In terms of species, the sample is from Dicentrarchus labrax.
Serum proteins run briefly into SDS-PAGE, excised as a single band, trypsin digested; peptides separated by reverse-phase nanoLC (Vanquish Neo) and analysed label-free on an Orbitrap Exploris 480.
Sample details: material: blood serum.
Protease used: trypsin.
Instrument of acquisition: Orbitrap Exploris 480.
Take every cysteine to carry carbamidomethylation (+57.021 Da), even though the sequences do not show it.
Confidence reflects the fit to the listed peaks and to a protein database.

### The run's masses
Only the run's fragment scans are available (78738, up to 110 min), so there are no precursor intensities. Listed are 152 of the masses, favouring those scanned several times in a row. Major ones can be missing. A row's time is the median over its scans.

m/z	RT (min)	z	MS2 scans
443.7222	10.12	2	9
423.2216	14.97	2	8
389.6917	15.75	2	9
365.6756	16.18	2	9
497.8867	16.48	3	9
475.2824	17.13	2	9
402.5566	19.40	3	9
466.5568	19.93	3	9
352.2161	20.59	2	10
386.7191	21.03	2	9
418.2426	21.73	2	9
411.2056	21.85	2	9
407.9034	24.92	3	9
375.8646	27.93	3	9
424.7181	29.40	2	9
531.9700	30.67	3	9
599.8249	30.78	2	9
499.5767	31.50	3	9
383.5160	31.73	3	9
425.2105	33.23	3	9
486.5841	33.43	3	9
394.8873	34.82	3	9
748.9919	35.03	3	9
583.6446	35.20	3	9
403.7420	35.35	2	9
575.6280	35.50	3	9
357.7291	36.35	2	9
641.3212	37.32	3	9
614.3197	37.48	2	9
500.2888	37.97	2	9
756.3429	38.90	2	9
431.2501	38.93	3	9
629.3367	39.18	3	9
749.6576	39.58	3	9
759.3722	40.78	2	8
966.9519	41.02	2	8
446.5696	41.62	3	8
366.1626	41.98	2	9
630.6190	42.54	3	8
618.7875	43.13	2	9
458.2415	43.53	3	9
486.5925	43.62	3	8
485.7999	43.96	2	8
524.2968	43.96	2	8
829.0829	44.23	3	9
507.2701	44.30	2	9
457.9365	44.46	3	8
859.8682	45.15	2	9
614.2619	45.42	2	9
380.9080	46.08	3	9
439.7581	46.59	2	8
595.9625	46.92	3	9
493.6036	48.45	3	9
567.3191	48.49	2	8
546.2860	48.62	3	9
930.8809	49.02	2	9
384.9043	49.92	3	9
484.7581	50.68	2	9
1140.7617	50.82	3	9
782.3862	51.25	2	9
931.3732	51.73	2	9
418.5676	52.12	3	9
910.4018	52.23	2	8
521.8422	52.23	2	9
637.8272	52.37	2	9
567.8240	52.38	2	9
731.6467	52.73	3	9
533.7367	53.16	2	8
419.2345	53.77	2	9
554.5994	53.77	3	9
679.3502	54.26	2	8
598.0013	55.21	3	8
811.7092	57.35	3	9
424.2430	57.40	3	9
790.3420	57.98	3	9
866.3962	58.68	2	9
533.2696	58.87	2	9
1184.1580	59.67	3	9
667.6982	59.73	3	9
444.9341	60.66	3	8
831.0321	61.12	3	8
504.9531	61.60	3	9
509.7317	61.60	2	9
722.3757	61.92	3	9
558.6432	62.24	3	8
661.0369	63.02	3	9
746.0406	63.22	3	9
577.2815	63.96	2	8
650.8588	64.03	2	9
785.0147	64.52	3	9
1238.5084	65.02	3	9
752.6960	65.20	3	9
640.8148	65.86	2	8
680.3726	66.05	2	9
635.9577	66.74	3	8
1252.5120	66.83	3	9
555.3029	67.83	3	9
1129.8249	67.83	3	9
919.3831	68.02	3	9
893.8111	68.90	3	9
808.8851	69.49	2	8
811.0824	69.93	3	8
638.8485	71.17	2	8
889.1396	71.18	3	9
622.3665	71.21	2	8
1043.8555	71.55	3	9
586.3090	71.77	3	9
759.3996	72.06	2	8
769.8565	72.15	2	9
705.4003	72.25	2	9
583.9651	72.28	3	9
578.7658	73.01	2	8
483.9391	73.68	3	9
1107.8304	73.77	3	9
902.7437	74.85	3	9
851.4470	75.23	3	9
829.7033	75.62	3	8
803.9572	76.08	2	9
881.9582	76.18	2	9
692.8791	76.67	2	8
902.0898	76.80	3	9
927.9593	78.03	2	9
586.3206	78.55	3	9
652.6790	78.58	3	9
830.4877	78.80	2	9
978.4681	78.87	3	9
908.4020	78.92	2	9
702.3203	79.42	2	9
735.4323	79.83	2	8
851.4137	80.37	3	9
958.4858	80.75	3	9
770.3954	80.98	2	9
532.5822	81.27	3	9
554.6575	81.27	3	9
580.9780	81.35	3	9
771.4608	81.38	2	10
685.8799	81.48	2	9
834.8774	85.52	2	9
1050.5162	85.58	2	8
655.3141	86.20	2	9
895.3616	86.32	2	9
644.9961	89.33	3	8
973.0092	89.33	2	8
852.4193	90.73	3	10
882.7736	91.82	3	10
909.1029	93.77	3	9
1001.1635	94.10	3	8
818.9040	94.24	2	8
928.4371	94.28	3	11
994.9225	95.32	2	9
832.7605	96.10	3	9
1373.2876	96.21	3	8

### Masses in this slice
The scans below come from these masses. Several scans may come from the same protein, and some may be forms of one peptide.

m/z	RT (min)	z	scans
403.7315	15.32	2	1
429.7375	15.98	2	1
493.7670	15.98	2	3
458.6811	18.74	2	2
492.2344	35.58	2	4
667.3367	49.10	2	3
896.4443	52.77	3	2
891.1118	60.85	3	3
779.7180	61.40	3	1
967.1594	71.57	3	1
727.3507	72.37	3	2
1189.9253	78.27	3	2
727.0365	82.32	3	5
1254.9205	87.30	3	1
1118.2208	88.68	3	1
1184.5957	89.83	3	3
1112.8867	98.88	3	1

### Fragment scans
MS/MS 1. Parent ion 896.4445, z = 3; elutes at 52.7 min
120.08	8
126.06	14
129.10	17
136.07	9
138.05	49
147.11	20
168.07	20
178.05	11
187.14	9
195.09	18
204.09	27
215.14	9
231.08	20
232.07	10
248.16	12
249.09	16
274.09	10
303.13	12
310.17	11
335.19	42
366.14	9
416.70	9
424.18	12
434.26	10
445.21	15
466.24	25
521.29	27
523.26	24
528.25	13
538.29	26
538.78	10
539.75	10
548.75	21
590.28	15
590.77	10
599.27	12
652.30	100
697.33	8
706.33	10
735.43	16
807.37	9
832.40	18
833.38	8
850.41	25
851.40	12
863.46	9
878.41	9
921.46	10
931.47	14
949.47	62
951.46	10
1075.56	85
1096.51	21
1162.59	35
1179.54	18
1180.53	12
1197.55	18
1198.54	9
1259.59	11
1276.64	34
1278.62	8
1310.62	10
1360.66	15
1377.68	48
Interpretation: HGTQVEPTVM[+15.9949]TLTNSPDQTLSVSTK (prob. 0.99)
Annotation:
129.10  y1-H2O
147.11  y1
187.14  internal TL-CO
195.09  b2
204.09  b4-NH3++
215.14  internal TL
231.08  internal M[+15.9949]T-H2O
248.16  y2
249.09  internal M[+15.9949]T
303.13  internal TNS
335.19  y3
416.70  b8-H2O++
434.26  y4
445.21  internal PTVM[+15.9949]
466.24  b9-H2O++
521.29  y5
523.26  b5
538.29  y10++
539.75  b10-H2O++
548.75  b10++
590.28  b11-H2O++
590.77  b11-NH3++
599.27  b11++
652.30  b6
697.33  b13-H2O++
735.43  y7
832.40  b8-H2O
833.38  b8-NH3
850.41  b8
931.47  b9-H2O
949.47  b9
1075.56  y10
1096.51  b10
1162.59  y11
1179.54  b11-H2O
1180.53  b11-NH3
1197.55  b11
1259.59  y12-NH3
1276.64  y12
1310.62  b12
1360.66  y13-NH3
1377.68  y13

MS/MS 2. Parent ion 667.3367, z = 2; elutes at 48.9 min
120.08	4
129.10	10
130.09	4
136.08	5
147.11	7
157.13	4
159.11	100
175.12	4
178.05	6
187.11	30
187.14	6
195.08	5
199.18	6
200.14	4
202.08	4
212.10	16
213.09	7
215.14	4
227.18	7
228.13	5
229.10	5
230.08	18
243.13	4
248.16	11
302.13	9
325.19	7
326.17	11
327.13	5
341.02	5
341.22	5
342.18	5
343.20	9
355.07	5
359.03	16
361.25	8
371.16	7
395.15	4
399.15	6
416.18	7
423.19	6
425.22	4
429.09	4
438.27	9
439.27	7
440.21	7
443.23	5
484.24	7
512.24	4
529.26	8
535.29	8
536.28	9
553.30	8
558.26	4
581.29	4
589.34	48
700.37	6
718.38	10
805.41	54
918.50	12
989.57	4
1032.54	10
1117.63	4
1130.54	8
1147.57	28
Interpretation: SVDNLSEPMLTK (prob. 0.99)
Annotation:
129.10  y1-H2O
130.09  y1-NH3
147.11  y1
159.11  a2
187.11  b2
200.14  internal NL-CO
202.08  internal DN-CO
215.14  internal LT
228.13  internal NL
229.10  internal PM
230.08  internal DN
248.16  y2
302.13  b3
361.25  y3
399.15  b4-NH3
416.18  b4
443.23  internal PMLT
512.24  b5-NH3
529.26  b5
589.34  y5
700.37  y6-H2O
718.38  y6
805.41  y7
918.50  y8
1032.54  y9
1130.54  y10-NH3
1147.57  y10

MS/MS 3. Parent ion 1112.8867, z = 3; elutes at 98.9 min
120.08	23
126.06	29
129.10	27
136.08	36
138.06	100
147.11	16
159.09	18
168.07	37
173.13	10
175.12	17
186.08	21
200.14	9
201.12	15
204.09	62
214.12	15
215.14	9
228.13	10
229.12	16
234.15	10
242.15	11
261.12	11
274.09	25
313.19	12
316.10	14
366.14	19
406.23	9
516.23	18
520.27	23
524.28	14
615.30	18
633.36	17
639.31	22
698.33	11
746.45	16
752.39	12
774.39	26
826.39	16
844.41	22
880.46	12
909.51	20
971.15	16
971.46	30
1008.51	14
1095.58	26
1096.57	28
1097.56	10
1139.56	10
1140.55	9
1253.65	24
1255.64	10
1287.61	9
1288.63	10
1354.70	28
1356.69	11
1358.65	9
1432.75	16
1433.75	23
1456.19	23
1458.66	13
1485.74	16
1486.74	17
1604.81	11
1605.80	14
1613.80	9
Interpretation: VEATDVTQPAQNIDIQQMTGTWYLLNTASK (prob. 0.99)
Annotation:
129.10  y1-H2O
136.08  Imm-Y
147.11  y1
159.09  Imm-W
201.12  a2
229.12  b2
234.15  y2
406.23  y4
516.23  b5
520.27  y5
524.28  internal PAQNI
615.30  b6
633.36  y6
639.31  internal PAQNID
698.33  b7-H2O
826.39  b8-H2O
844.41  b8
909.51  y8
1095.58  y9
1140.55  b11
1253.65  y11
1354.70  y12
1485.74  y13
1486.74  y13 13C
1613.80  y14

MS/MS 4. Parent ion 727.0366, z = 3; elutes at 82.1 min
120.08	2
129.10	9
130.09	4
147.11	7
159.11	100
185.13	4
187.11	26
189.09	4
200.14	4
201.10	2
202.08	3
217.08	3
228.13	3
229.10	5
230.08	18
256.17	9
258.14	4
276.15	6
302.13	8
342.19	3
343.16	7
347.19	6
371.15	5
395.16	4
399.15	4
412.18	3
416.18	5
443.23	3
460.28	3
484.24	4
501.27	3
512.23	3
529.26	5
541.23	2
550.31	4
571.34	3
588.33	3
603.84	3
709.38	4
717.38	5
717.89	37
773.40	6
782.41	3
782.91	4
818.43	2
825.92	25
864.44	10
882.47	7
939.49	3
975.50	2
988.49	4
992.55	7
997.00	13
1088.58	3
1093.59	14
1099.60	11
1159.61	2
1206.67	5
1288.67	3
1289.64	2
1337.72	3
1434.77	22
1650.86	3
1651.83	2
Compared with scan 2, this peptide measures about 845.43 Da heavier. Recurring here: that scan's b2, b3, b4, b5 and y1. Moved by the same mass: that scan's y2 to 1093.59 (y9 here), y3 to 1206.67 (y10 here), y5 to 1434.77 (y12 here).
Interpretation: SVDNLSEPMLTKFEQLAEK (prob. 0.99)
Annotation:
120.08  Imm-F
129.10  y1-H2O
130.09  y1-NH3
147.11  y1
159.11  a2
185.13  internal LA
187.11  b2
189.09  internal SE-CO
200.14  internal NL-CO
201.10  internal PM-CO
202.08  internal DN-CO
217.08  internal SE
228.13  internal NL
229.10  internal PM
230.08  internal DN
258.14  y2-H2O
276.15  y2
302.13  b3
342.19  internal PML
343.16  internal DNL
347.19  y3
399.15  b4-NH3
416.18  b4
443.23  internal PMLT
460.28  y4
501.27  a5
512.23  b5-NH3
529.26  b5
588.33  y5
603.84  y10++
709.38  y12-NH3++
717.38  y6
717.89  y12++
773.40  y13-H2O++
782.41  y13++
782.91  y13++ 13C
825.92  y14++
864.44  y7
882.47  y15++
939.49  y16++
988.49  y17-NH3++
992.55  y8
997.00  y17++
1093.59  y9
1206.67  y10
1337.72  y11
1434.77  y12

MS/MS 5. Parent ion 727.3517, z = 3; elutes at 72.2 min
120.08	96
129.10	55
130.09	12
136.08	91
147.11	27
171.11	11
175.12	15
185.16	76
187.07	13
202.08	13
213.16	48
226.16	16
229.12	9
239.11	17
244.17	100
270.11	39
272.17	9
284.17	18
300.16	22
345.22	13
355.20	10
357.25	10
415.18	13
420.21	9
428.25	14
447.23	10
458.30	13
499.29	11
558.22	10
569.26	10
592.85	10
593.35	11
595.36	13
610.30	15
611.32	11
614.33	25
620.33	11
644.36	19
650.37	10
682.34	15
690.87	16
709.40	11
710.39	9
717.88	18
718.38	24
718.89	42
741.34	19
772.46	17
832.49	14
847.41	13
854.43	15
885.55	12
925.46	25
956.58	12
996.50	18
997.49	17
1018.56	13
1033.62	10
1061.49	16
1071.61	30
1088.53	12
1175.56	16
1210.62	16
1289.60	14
Interpretation: IVIGETDYNSYAIMYYHK (prob. 0.99)
Annotation:
129.10  y1-H2O
130.09  y1-NH3
136.08  Imm-Y
147.11  y1
185.16  a2
213.16  b2
284.17  y2
300.16  internal IGE
447.23  y3
610.30  y4
741.34  y5
854.43  y6
925.46  y7
1088.53  y8
1175.56  y9
1289.60  y10

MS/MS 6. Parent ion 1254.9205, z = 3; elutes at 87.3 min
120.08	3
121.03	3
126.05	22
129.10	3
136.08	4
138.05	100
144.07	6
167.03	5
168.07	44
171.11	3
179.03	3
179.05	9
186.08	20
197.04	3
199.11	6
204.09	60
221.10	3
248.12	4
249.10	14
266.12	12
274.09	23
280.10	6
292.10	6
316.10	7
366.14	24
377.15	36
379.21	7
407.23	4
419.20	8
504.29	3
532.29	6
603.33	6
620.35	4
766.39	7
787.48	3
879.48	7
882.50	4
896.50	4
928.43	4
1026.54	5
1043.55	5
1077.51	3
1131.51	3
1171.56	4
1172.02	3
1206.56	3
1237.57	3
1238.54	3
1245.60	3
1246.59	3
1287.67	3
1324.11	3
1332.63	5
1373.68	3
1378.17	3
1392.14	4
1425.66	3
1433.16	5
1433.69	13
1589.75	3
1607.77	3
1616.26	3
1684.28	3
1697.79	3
Interpretation: QHLGLAYLFPFPTYSHCGTVDQEHVINCVPTC isolated at M+2 (prob. 0.90)
Annotation:
120.08  Imm-F
136.08  Imm-Y
179.05  y1
248.12  b2-H2O
249.10  b2-NH3
266.12  b2
280.10  y2
377.15  y3
379.21  b3
419.20  b4-NH3
532.29  b5-NH3
603.33  b6-NH3
620.35  b6
766.39  b7-NH3
879.48  b8-NH3
896.50  b8
1026.54  b9-NH3
1287.67  b11
1684.28  b29-NH3++

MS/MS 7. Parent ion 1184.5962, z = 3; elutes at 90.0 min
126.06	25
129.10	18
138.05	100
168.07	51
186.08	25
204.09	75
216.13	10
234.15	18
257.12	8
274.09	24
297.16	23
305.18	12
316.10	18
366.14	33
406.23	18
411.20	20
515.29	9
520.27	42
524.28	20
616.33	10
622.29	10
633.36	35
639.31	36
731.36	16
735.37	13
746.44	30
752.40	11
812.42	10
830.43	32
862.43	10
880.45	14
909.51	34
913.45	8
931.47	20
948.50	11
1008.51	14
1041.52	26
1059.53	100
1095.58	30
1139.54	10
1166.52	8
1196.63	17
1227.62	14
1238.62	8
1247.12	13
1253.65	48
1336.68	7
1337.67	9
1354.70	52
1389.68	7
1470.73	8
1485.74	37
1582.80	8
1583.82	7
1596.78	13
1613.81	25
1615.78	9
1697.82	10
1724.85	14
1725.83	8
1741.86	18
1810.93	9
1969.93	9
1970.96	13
Relative to scan 3, the neutral mass is about 215.13 Da heavier. Shared peaks include scan 3's y5, y6, y8, y9, y11, y12, y13 and y14. Moved by the same mass: that scan's b5 to 731.36 (b7 here), b6 to 830.43 (b8 here), b8 to 1059.53 (b10 here).
Interpretation: SKVEATDVTQPAQNIDIQQMTGTWYLLNTASK (prob. 0.99)
Annotation:
129.10  y1-H2O
216.13  b2
234.15  y2
257.12  internal QQ
297.16  internal QPA
305.18  y3
406.23  y4
411.20  internal PAQN
515.29  b5
520.27  y5
524.28  internal PAQNI
616.33  b6
633.36  y6
639.31  internal PAQNID
731.36  b7
735.37  b14++
746.44  y7
812.42  b8-H2O
830.43  b8
862.43  y15-H2O++
909.51  y8
913.45  b9-H2O
931.47  b9
1041.52  b10-H2O
1059.53  b10
1095.58  y9
1196.63  y10
1227.62  b12
1238.62  y22-NH3++
1247.12  y22++
1253.65  y11
1336.68  y12-H2O
1337.67  b13-H2O
1354.70  y12
1485.74  y13
1582.80  b15
1596.78  y14-NH3
1613.81  y14
1615.78  b29-NH3++
1697.82  b16
1724.85  y15-NH3
1741.86  y15
1810.93  b17

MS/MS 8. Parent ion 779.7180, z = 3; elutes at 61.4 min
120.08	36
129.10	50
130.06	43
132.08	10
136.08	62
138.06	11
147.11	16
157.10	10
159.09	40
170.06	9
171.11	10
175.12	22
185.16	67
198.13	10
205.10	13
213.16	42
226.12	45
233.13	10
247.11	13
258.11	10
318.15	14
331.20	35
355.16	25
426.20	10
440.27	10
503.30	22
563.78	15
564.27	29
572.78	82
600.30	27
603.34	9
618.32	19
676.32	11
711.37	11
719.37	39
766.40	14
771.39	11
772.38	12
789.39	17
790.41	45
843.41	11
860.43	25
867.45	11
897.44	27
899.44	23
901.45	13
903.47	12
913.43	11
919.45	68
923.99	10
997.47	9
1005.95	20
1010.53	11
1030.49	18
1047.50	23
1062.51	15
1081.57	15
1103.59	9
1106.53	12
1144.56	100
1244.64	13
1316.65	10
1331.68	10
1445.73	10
Interpretation: IVIGETDYNSYAIMYYHKR isolated at M+1 (prob. 0.99)
Annotation:
136.08  Imm-Y
175.12  y1
185.16  a2
213.16  b2
440.27  y3
603.34  y4
766.40  y5
897.44  y6
1005.95  y16++
1010.53  y7
1062.51  y17++
1081.57  y8
1244.64  y9
1331.68  y10

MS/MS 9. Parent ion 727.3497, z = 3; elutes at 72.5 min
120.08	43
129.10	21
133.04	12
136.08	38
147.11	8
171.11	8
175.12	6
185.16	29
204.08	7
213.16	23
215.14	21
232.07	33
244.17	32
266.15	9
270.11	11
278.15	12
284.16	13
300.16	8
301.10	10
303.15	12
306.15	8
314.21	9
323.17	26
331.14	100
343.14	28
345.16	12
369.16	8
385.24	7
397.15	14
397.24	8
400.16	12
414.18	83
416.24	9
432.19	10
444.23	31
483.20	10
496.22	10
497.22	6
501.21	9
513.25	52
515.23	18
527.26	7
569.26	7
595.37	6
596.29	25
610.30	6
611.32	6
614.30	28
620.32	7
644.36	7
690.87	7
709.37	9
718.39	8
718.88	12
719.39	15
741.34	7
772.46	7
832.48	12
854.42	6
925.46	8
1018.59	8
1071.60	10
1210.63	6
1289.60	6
Same precursor as scan 5 and at about the same time. The peaks in common include that scan's b2, y1, y4, y5, y6, y7 and y10.
Interpretation: IVIGETDYNSYAIMYYHK (prob. 0.90)
Annotation:
129.10  y1-H2O
136.08  Imm-Y
147.11  y1
185.16  a2
213.16  b2
610.30  y4
741.34  y5
854.42  y6
925.46  y7
1289.60  y10

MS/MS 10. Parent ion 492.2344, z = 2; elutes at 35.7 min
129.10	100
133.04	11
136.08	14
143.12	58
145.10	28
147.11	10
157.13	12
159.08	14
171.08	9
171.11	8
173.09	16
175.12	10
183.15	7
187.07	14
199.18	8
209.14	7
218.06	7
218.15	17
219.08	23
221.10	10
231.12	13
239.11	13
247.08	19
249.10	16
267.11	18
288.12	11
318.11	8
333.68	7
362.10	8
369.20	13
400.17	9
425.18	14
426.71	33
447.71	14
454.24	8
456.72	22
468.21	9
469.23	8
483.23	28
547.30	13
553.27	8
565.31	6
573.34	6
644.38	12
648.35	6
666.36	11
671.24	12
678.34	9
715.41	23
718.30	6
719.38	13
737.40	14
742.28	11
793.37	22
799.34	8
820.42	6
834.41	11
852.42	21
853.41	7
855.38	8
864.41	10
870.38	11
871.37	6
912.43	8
Interpretation: ADMLFSSGR (prob. 0.60)
Annotation:
159.08  a2
175.12  y1
187.07  b2
318.11  b3
333.68  y6++
447.71  y8-H2O++
456.72  y8++
483.23  parent-H2O++
553.27  y5
648.35  y6-H2O
666.36  y6
912.43  y8

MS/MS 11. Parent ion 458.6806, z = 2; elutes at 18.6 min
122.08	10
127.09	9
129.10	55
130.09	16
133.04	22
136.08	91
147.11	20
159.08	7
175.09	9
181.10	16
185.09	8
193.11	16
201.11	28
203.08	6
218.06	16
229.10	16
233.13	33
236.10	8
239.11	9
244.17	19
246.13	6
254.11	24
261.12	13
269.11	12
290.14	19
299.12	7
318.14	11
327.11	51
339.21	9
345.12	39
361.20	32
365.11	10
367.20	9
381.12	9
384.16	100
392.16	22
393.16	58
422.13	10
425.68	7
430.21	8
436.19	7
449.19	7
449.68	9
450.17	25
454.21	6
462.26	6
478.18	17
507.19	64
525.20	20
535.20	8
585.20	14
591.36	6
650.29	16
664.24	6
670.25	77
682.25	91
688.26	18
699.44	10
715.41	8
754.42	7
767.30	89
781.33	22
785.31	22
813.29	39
Interpretation: M[+15.9949]VYDMQN (prob. 0.90)
Annotation:
136.08  Imm-Y
229.10  b2-H2O
261.12  y2
392.16  y3
449.68  parent-H2O++
450.17  parent-NH3++
507.19  y4
525.20  b4
670.25  y5

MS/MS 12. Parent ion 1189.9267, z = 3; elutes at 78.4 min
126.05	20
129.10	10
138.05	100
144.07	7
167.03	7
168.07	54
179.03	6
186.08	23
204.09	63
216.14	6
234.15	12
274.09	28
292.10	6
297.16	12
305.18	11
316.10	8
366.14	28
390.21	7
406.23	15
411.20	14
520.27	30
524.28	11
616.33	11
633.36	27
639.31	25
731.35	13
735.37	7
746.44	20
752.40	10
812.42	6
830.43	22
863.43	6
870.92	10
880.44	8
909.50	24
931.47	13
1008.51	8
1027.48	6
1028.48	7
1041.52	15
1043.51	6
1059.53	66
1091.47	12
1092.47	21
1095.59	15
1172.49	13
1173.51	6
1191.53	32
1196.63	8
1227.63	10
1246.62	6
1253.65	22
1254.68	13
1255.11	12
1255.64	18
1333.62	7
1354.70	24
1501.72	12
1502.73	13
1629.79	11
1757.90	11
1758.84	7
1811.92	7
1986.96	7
Relative to scan 7, the neutral mass is about 15.99 Da heavier. Shared peaks include that scan's y5, y6, y7, y8, y9, y10, y11 and y12. Shifted by that mass: that scan's y14 to 1629.79.
Interpretation: SKVEATDVTQPAQNIDIQQM[+15.9949]TGTWYLLNTASK (prob. 0.99)
Annotation:
129.10  y1-H2O
216.14  b2
234.15  y2
297.16  internal QPA
305.18  y3
406.23  y4
411.20  internal PAQN
520.27  y5
524.28  internal PAQNI
616.33  b6
633.36  y6
639.31  internal PAQNID
731.35  b7
735.37  b14++
746.44  y7
812.42  b8-H2O
830.43  b8
870.92  y15-NH3++
909.50  y8
931.47  b9
1041.52  b10-H2O
1059.53  b10
1095.59  y9
1196.63  y10
1227.63  b12
1253.65  y11
1354.70  y12
1629.79  y14

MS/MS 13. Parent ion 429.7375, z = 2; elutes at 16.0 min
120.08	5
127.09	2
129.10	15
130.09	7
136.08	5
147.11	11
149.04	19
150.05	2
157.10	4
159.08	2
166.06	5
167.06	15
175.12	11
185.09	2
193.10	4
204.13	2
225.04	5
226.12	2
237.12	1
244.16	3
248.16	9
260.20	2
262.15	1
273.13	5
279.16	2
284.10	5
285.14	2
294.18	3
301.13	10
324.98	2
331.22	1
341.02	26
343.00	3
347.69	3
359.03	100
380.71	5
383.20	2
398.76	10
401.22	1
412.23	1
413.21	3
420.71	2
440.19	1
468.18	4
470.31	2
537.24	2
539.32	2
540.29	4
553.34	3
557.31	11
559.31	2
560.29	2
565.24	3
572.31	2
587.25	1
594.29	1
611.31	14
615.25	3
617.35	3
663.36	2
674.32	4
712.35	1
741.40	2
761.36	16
Interpretation: not identified

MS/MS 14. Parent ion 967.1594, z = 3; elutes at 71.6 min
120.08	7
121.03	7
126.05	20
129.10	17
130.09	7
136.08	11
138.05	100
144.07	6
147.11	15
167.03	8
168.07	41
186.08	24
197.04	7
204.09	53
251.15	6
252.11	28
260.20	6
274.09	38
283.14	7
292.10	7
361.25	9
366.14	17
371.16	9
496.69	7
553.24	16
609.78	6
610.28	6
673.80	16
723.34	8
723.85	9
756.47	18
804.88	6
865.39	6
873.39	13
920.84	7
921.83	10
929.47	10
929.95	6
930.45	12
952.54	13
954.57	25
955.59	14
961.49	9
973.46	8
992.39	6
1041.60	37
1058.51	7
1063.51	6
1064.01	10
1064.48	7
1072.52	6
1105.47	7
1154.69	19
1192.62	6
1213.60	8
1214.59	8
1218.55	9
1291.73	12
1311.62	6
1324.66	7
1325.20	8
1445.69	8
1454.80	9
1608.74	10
Interpretation: HNHQCWEILQVYHLSPTPGQLTLK (prob. 0.99)
Annotation:
129.10  y1-H2O
130.09  y1-NH3
136.08  Imm-Y
147.11  y1
251.15  internal HL
252.11  b2
260.20  y2
283.14  internal PGQ
361.25  y3
371.16  b3-H2O
496.69  b7++
553.24  b8++
609.78  b9++
673.80  b10++
723.34  b11++
723.85  b11++ 13C
756.47  y7
804.88  b12++
873.39  b13++
929.95  b14++
930.45  b14++ 13C
954.57  y9
961.49  parent-NH3+++
973.46  b15++
992.39  b7
1041.60  y10
1063.51  b17-H2O++
1064.01  b17-NH3++
1072.52  b17++
1105.47  b8
1154.69  y11
1213.60  b20++
1218.55  b9
1291.73  y12
1311.62  b22-H2O++
1324.66  y22++
1445.69  b11
1454.80  y13
1608.74  b12

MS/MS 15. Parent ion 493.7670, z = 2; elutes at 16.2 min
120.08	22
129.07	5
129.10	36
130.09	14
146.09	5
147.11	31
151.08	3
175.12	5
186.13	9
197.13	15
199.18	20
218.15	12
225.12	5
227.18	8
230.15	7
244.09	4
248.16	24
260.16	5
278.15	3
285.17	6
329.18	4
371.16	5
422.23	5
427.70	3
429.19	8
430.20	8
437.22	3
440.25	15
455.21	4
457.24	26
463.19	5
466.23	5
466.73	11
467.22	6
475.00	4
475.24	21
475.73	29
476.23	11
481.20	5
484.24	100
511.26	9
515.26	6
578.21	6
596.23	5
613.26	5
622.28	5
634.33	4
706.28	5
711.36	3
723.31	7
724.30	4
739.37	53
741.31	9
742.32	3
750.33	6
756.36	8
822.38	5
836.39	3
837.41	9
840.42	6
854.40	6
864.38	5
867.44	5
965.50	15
Interpretation: GARPELDTK (prob. 0.95)
Annotation:
129.07  b2
129.10  y1-H2O
130.09  y1-NH3
147.11  y1
230.15  y2-H2O
248.16  y2
285.17  b3
455.21  internal PELD
511.26  b5
739.37  b7
840.42  b8

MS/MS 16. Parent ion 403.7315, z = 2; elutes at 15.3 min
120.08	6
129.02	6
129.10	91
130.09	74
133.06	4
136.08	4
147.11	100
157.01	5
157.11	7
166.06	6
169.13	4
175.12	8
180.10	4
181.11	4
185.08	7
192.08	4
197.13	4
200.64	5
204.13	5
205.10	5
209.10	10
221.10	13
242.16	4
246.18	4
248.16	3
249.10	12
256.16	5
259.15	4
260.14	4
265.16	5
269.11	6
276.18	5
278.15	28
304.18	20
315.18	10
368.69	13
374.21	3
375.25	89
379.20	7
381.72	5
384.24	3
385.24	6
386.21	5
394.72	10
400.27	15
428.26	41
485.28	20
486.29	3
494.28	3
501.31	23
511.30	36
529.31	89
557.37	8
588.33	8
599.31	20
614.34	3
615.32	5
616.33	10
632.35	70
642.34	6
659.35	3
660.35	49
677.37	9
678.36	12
Interpretation: RGTITMK (prob. 0.85)
Annotation:
129.10  y1-H2O
130.09  y1-NH3
147.11  y1
256.16  b5-H2O++
260.14  y2-H2O
265.16  b5++
278.15  y2
315.18  b3
379.20  y3
394.72  parent-H2O++
400.27  a4
428.26  b4
501.31  a5
511.30  b5-H2O
529.31  b5
632.35  a6
642.34  b6-H2O
660.35  b6

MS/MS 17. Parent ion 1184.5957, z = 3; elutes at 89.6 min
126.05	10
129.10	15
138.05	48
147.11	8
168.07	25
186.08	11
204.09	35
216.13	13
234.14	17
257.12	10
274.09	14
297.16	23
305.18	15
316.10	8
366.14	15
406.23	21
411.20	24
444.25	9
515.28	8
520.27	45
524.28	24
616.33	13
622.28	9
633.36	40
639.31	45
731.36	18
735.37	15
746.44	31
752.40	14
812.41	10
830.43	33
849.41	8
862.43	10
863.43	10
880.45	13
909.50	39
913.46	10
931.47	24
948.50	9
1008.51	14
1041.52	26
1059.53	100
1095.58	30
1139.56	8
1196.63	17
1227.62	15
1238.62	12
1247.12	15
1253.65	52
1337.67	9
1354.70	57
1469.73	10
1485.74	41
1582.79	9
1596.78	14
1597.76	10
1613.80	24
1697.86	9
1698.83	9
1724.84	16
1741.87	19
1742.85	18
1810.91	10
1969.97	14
The same precursor as scan 7 and at about the same time. Shared peaks include scan 7's y9, y10, y11, y12, y13, y14, y15 and y22++.
Interpretation: SKVEATDVTQPAQNIDIQQMTGTWYLLNTASK (prob. 0.99)
Annotation:
129.10  y1-H2O
147.11  y1
216.13  b2
234.14  y2
257.12  internal QQ
297.16  internal QPA
305.18  y3
406.23  y4
411.20  internal PAQN
515.28  b5
520.27  y5
524.28  internal PAQNI
616.33  b6
633.36  y6
639.31  internal PAQNID
731.36  b7
735.37  b14++
746.44  y7
812.41  b8-H2O
830.43  b8
849.41  b16++
862.43  y15-H2O++
909.50  y8
913.46  b9-H2O
931.47  b9
1041.52  b10-H2O
1059.53  b10
1095.58  y9
1139.56  b11-NH3
1196.63  y10
1227.62  b12
1238.62  y22-NH3++
1247.12  y22++
1253.65  y11
1337.67  b13-H2O
1354.70  y12
1469.73  b14
1485.74  y13
1596.78  y14-NH3
1613.80  y14
1724.84  y15-NH3
1741.87  y15
1810.91  b17
1969.97  y17

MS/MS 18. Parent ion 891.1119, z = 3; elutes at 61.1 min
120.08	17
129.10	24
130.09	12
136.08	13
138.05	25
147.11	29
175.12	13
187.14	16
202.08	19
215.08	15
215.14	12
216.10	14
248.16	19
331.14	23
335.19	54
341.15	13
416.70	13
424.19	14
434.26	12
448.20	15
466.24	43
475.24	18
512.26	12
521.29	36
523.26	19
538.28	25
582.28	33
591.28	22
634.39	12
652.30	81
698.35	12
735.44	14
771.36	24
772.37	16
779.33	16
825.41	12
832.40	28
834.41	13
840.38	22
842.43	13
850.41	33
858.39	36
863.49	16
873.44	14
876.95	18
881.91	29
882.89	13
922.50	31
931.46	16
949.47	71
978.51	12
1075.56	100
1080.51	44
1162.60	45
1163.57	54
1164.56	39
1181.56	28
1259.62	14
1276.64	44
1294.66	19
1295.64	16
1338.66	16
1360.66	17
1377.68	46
Against scan 1, this peptide measures about 16.00 Da lighter. Recurring here: scan 1's y3, y4, y5, y10, y10++, y11, y12 and y13. Moved by the same mass, divided by the ion's charge: scan 1's b10 to 1080.51, b11 to 1181.56, b11++ to 591.28.
Interpretation: HGTQVEPTVMTLTNSPDQTLSVSTK (prob. 0.99)
Annotation:
129.10  y1-H2O
130.09  y1-NH3
147.11  y1
187.14  internal TL-CO
202.08  internal NS
215.14  internal TL
216.10  internal TN
248.16  y2
335.19  y3
341.15  internal PDQ
416.70  b8-H2O++
424.19  b4
434.26  y4
466.24  b9-H2O++
475.24  b9++
521.29  y5
523.26  b5
538.28  y10++
582.28  b11-H2O++
591.28  b11++
652.30  b6
698.35  b13++
832.40  b8-H2O
850.41  b8
863.49  y8
931.46  b9-H2O
949.47  b9
978.51  y9
1075.56  y10
1080.51  b10
1162.60  y11
1181.56  b11
1259.62  y12-NH3
1276.64  y12
1294.66  b12
1360.66  y13-NH3
1377.68  y13

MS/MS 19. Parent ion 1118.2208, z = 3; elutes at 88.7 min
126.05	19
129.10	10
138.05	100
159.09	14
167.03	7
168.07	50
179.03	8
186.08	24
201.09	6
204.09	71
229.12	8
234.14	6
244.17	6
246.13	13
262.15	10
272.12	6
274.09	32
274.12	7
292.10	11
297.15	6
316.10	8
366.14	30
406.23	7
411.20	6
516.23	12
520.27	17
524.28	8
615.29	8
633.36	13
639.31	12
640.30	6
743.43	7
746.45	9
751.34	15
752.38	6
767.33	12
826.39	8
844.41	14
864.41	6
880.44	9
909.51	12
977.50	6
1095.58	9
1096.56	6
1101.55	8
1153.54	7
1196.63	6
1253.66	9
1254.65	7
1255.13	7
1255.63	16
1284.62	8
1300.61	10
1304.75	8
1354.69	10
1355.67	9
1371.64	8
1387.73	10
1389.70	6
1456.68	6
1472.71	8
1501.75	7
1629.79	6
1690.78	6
Relative to scan 3, this peptide measures about 16.00 Da heavier. The peaks in common include scan 3's y2, y4, y5, y6, y8, y9, y11 and y12. Moved by the same mass: scan 3's y13 to 1501.75, y14 to 1629.79.
Interpretation: VEATDVTQPAQNIDIQQM[+15.9949]TGTWYLLNTASK (prob. 0.99)
Annotation:
129.10  y1-H2O
159.09  Imm-W
229.12  b2
234.14  y2
297.15  internal QPA
406.23  y4
411.20  internal PAQN
516.23  b5
520.27  y5
524.28  internal PAQNI
615.29  b6
633.36  y6
639.31  internal PAQNID
746.45  y7
826.39  b8-H2O
844.41  b8
909.51  y8
1095.58  y9
1196.63  y10
1253.66  y11
1255.13  y22++
1255.63  y22++ 13C
1354.69  y12
1501.75  y13
1629.79  y14

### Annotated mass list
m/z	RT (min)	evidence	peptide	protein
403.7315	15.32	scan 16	RGTITMK	CO8G
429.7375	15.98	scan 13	unknown	-
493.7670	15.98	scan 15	GARPELDTK	CO8G
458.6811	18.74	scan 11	M[+15.9949]VYDMQN	ncstn
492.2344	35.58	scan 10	ADMLFSSGR (uncertain)	ncstn, if the peptide is right
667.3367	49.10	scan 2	SVDNLSEPMLTK	CO8G
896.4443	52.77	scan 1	HGTQVEPTVM[+15.9949]TLTNSPDQTLSVSTK	CO8G
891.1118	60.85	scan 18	HGTQVEPTVMTLTNSPDQTLSVSTK	CO8G
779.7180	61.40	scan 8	IVIGETDYNSYAIMYYHKR isolated at M+1	CO8G
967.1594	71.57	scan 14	HNHQCWEILQVYHLSPTPGQLTLK	CO8G
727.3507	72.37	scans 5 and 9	IVIGETDYNSYAIMYYHK	CO8G
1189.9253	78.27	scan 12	SKVEATDVTQPAQNIDIQQM[+15.9949]TGTWYLLNTASK	CO8G
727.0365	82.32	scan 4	SVDNLSEPMLTKFEQLAEK	CO8G
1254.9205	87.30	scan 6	QHLGLAYLFPFPTYSHCGTVDQEHVINCVPTC isolated at M+2	CO8G
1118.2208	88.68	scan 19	VEATDVTQPAQNIDIQQM[+15.9949]TGTWYLLNTASK	CO8G
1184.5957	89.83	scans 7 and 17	SKVEATDVTQPAQNIDIQQMTGTWYLLNTASK	CO8G
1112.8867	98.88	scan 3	VEATDVTQPAQNIDIQQMTGTWYLLNTASK	CO8G

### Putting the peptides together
- Scans 1, 2, 3, 4, 5, 6, 7, 8, 9, 12, 14, 15, 16, 17, 18 and 19: 11 peptides of Complement component C8 gamma chain (CO8G, E6ZIH6). These scans cover residues 29-60, 67-91, 94-151 and 156-206 of its 206 residues.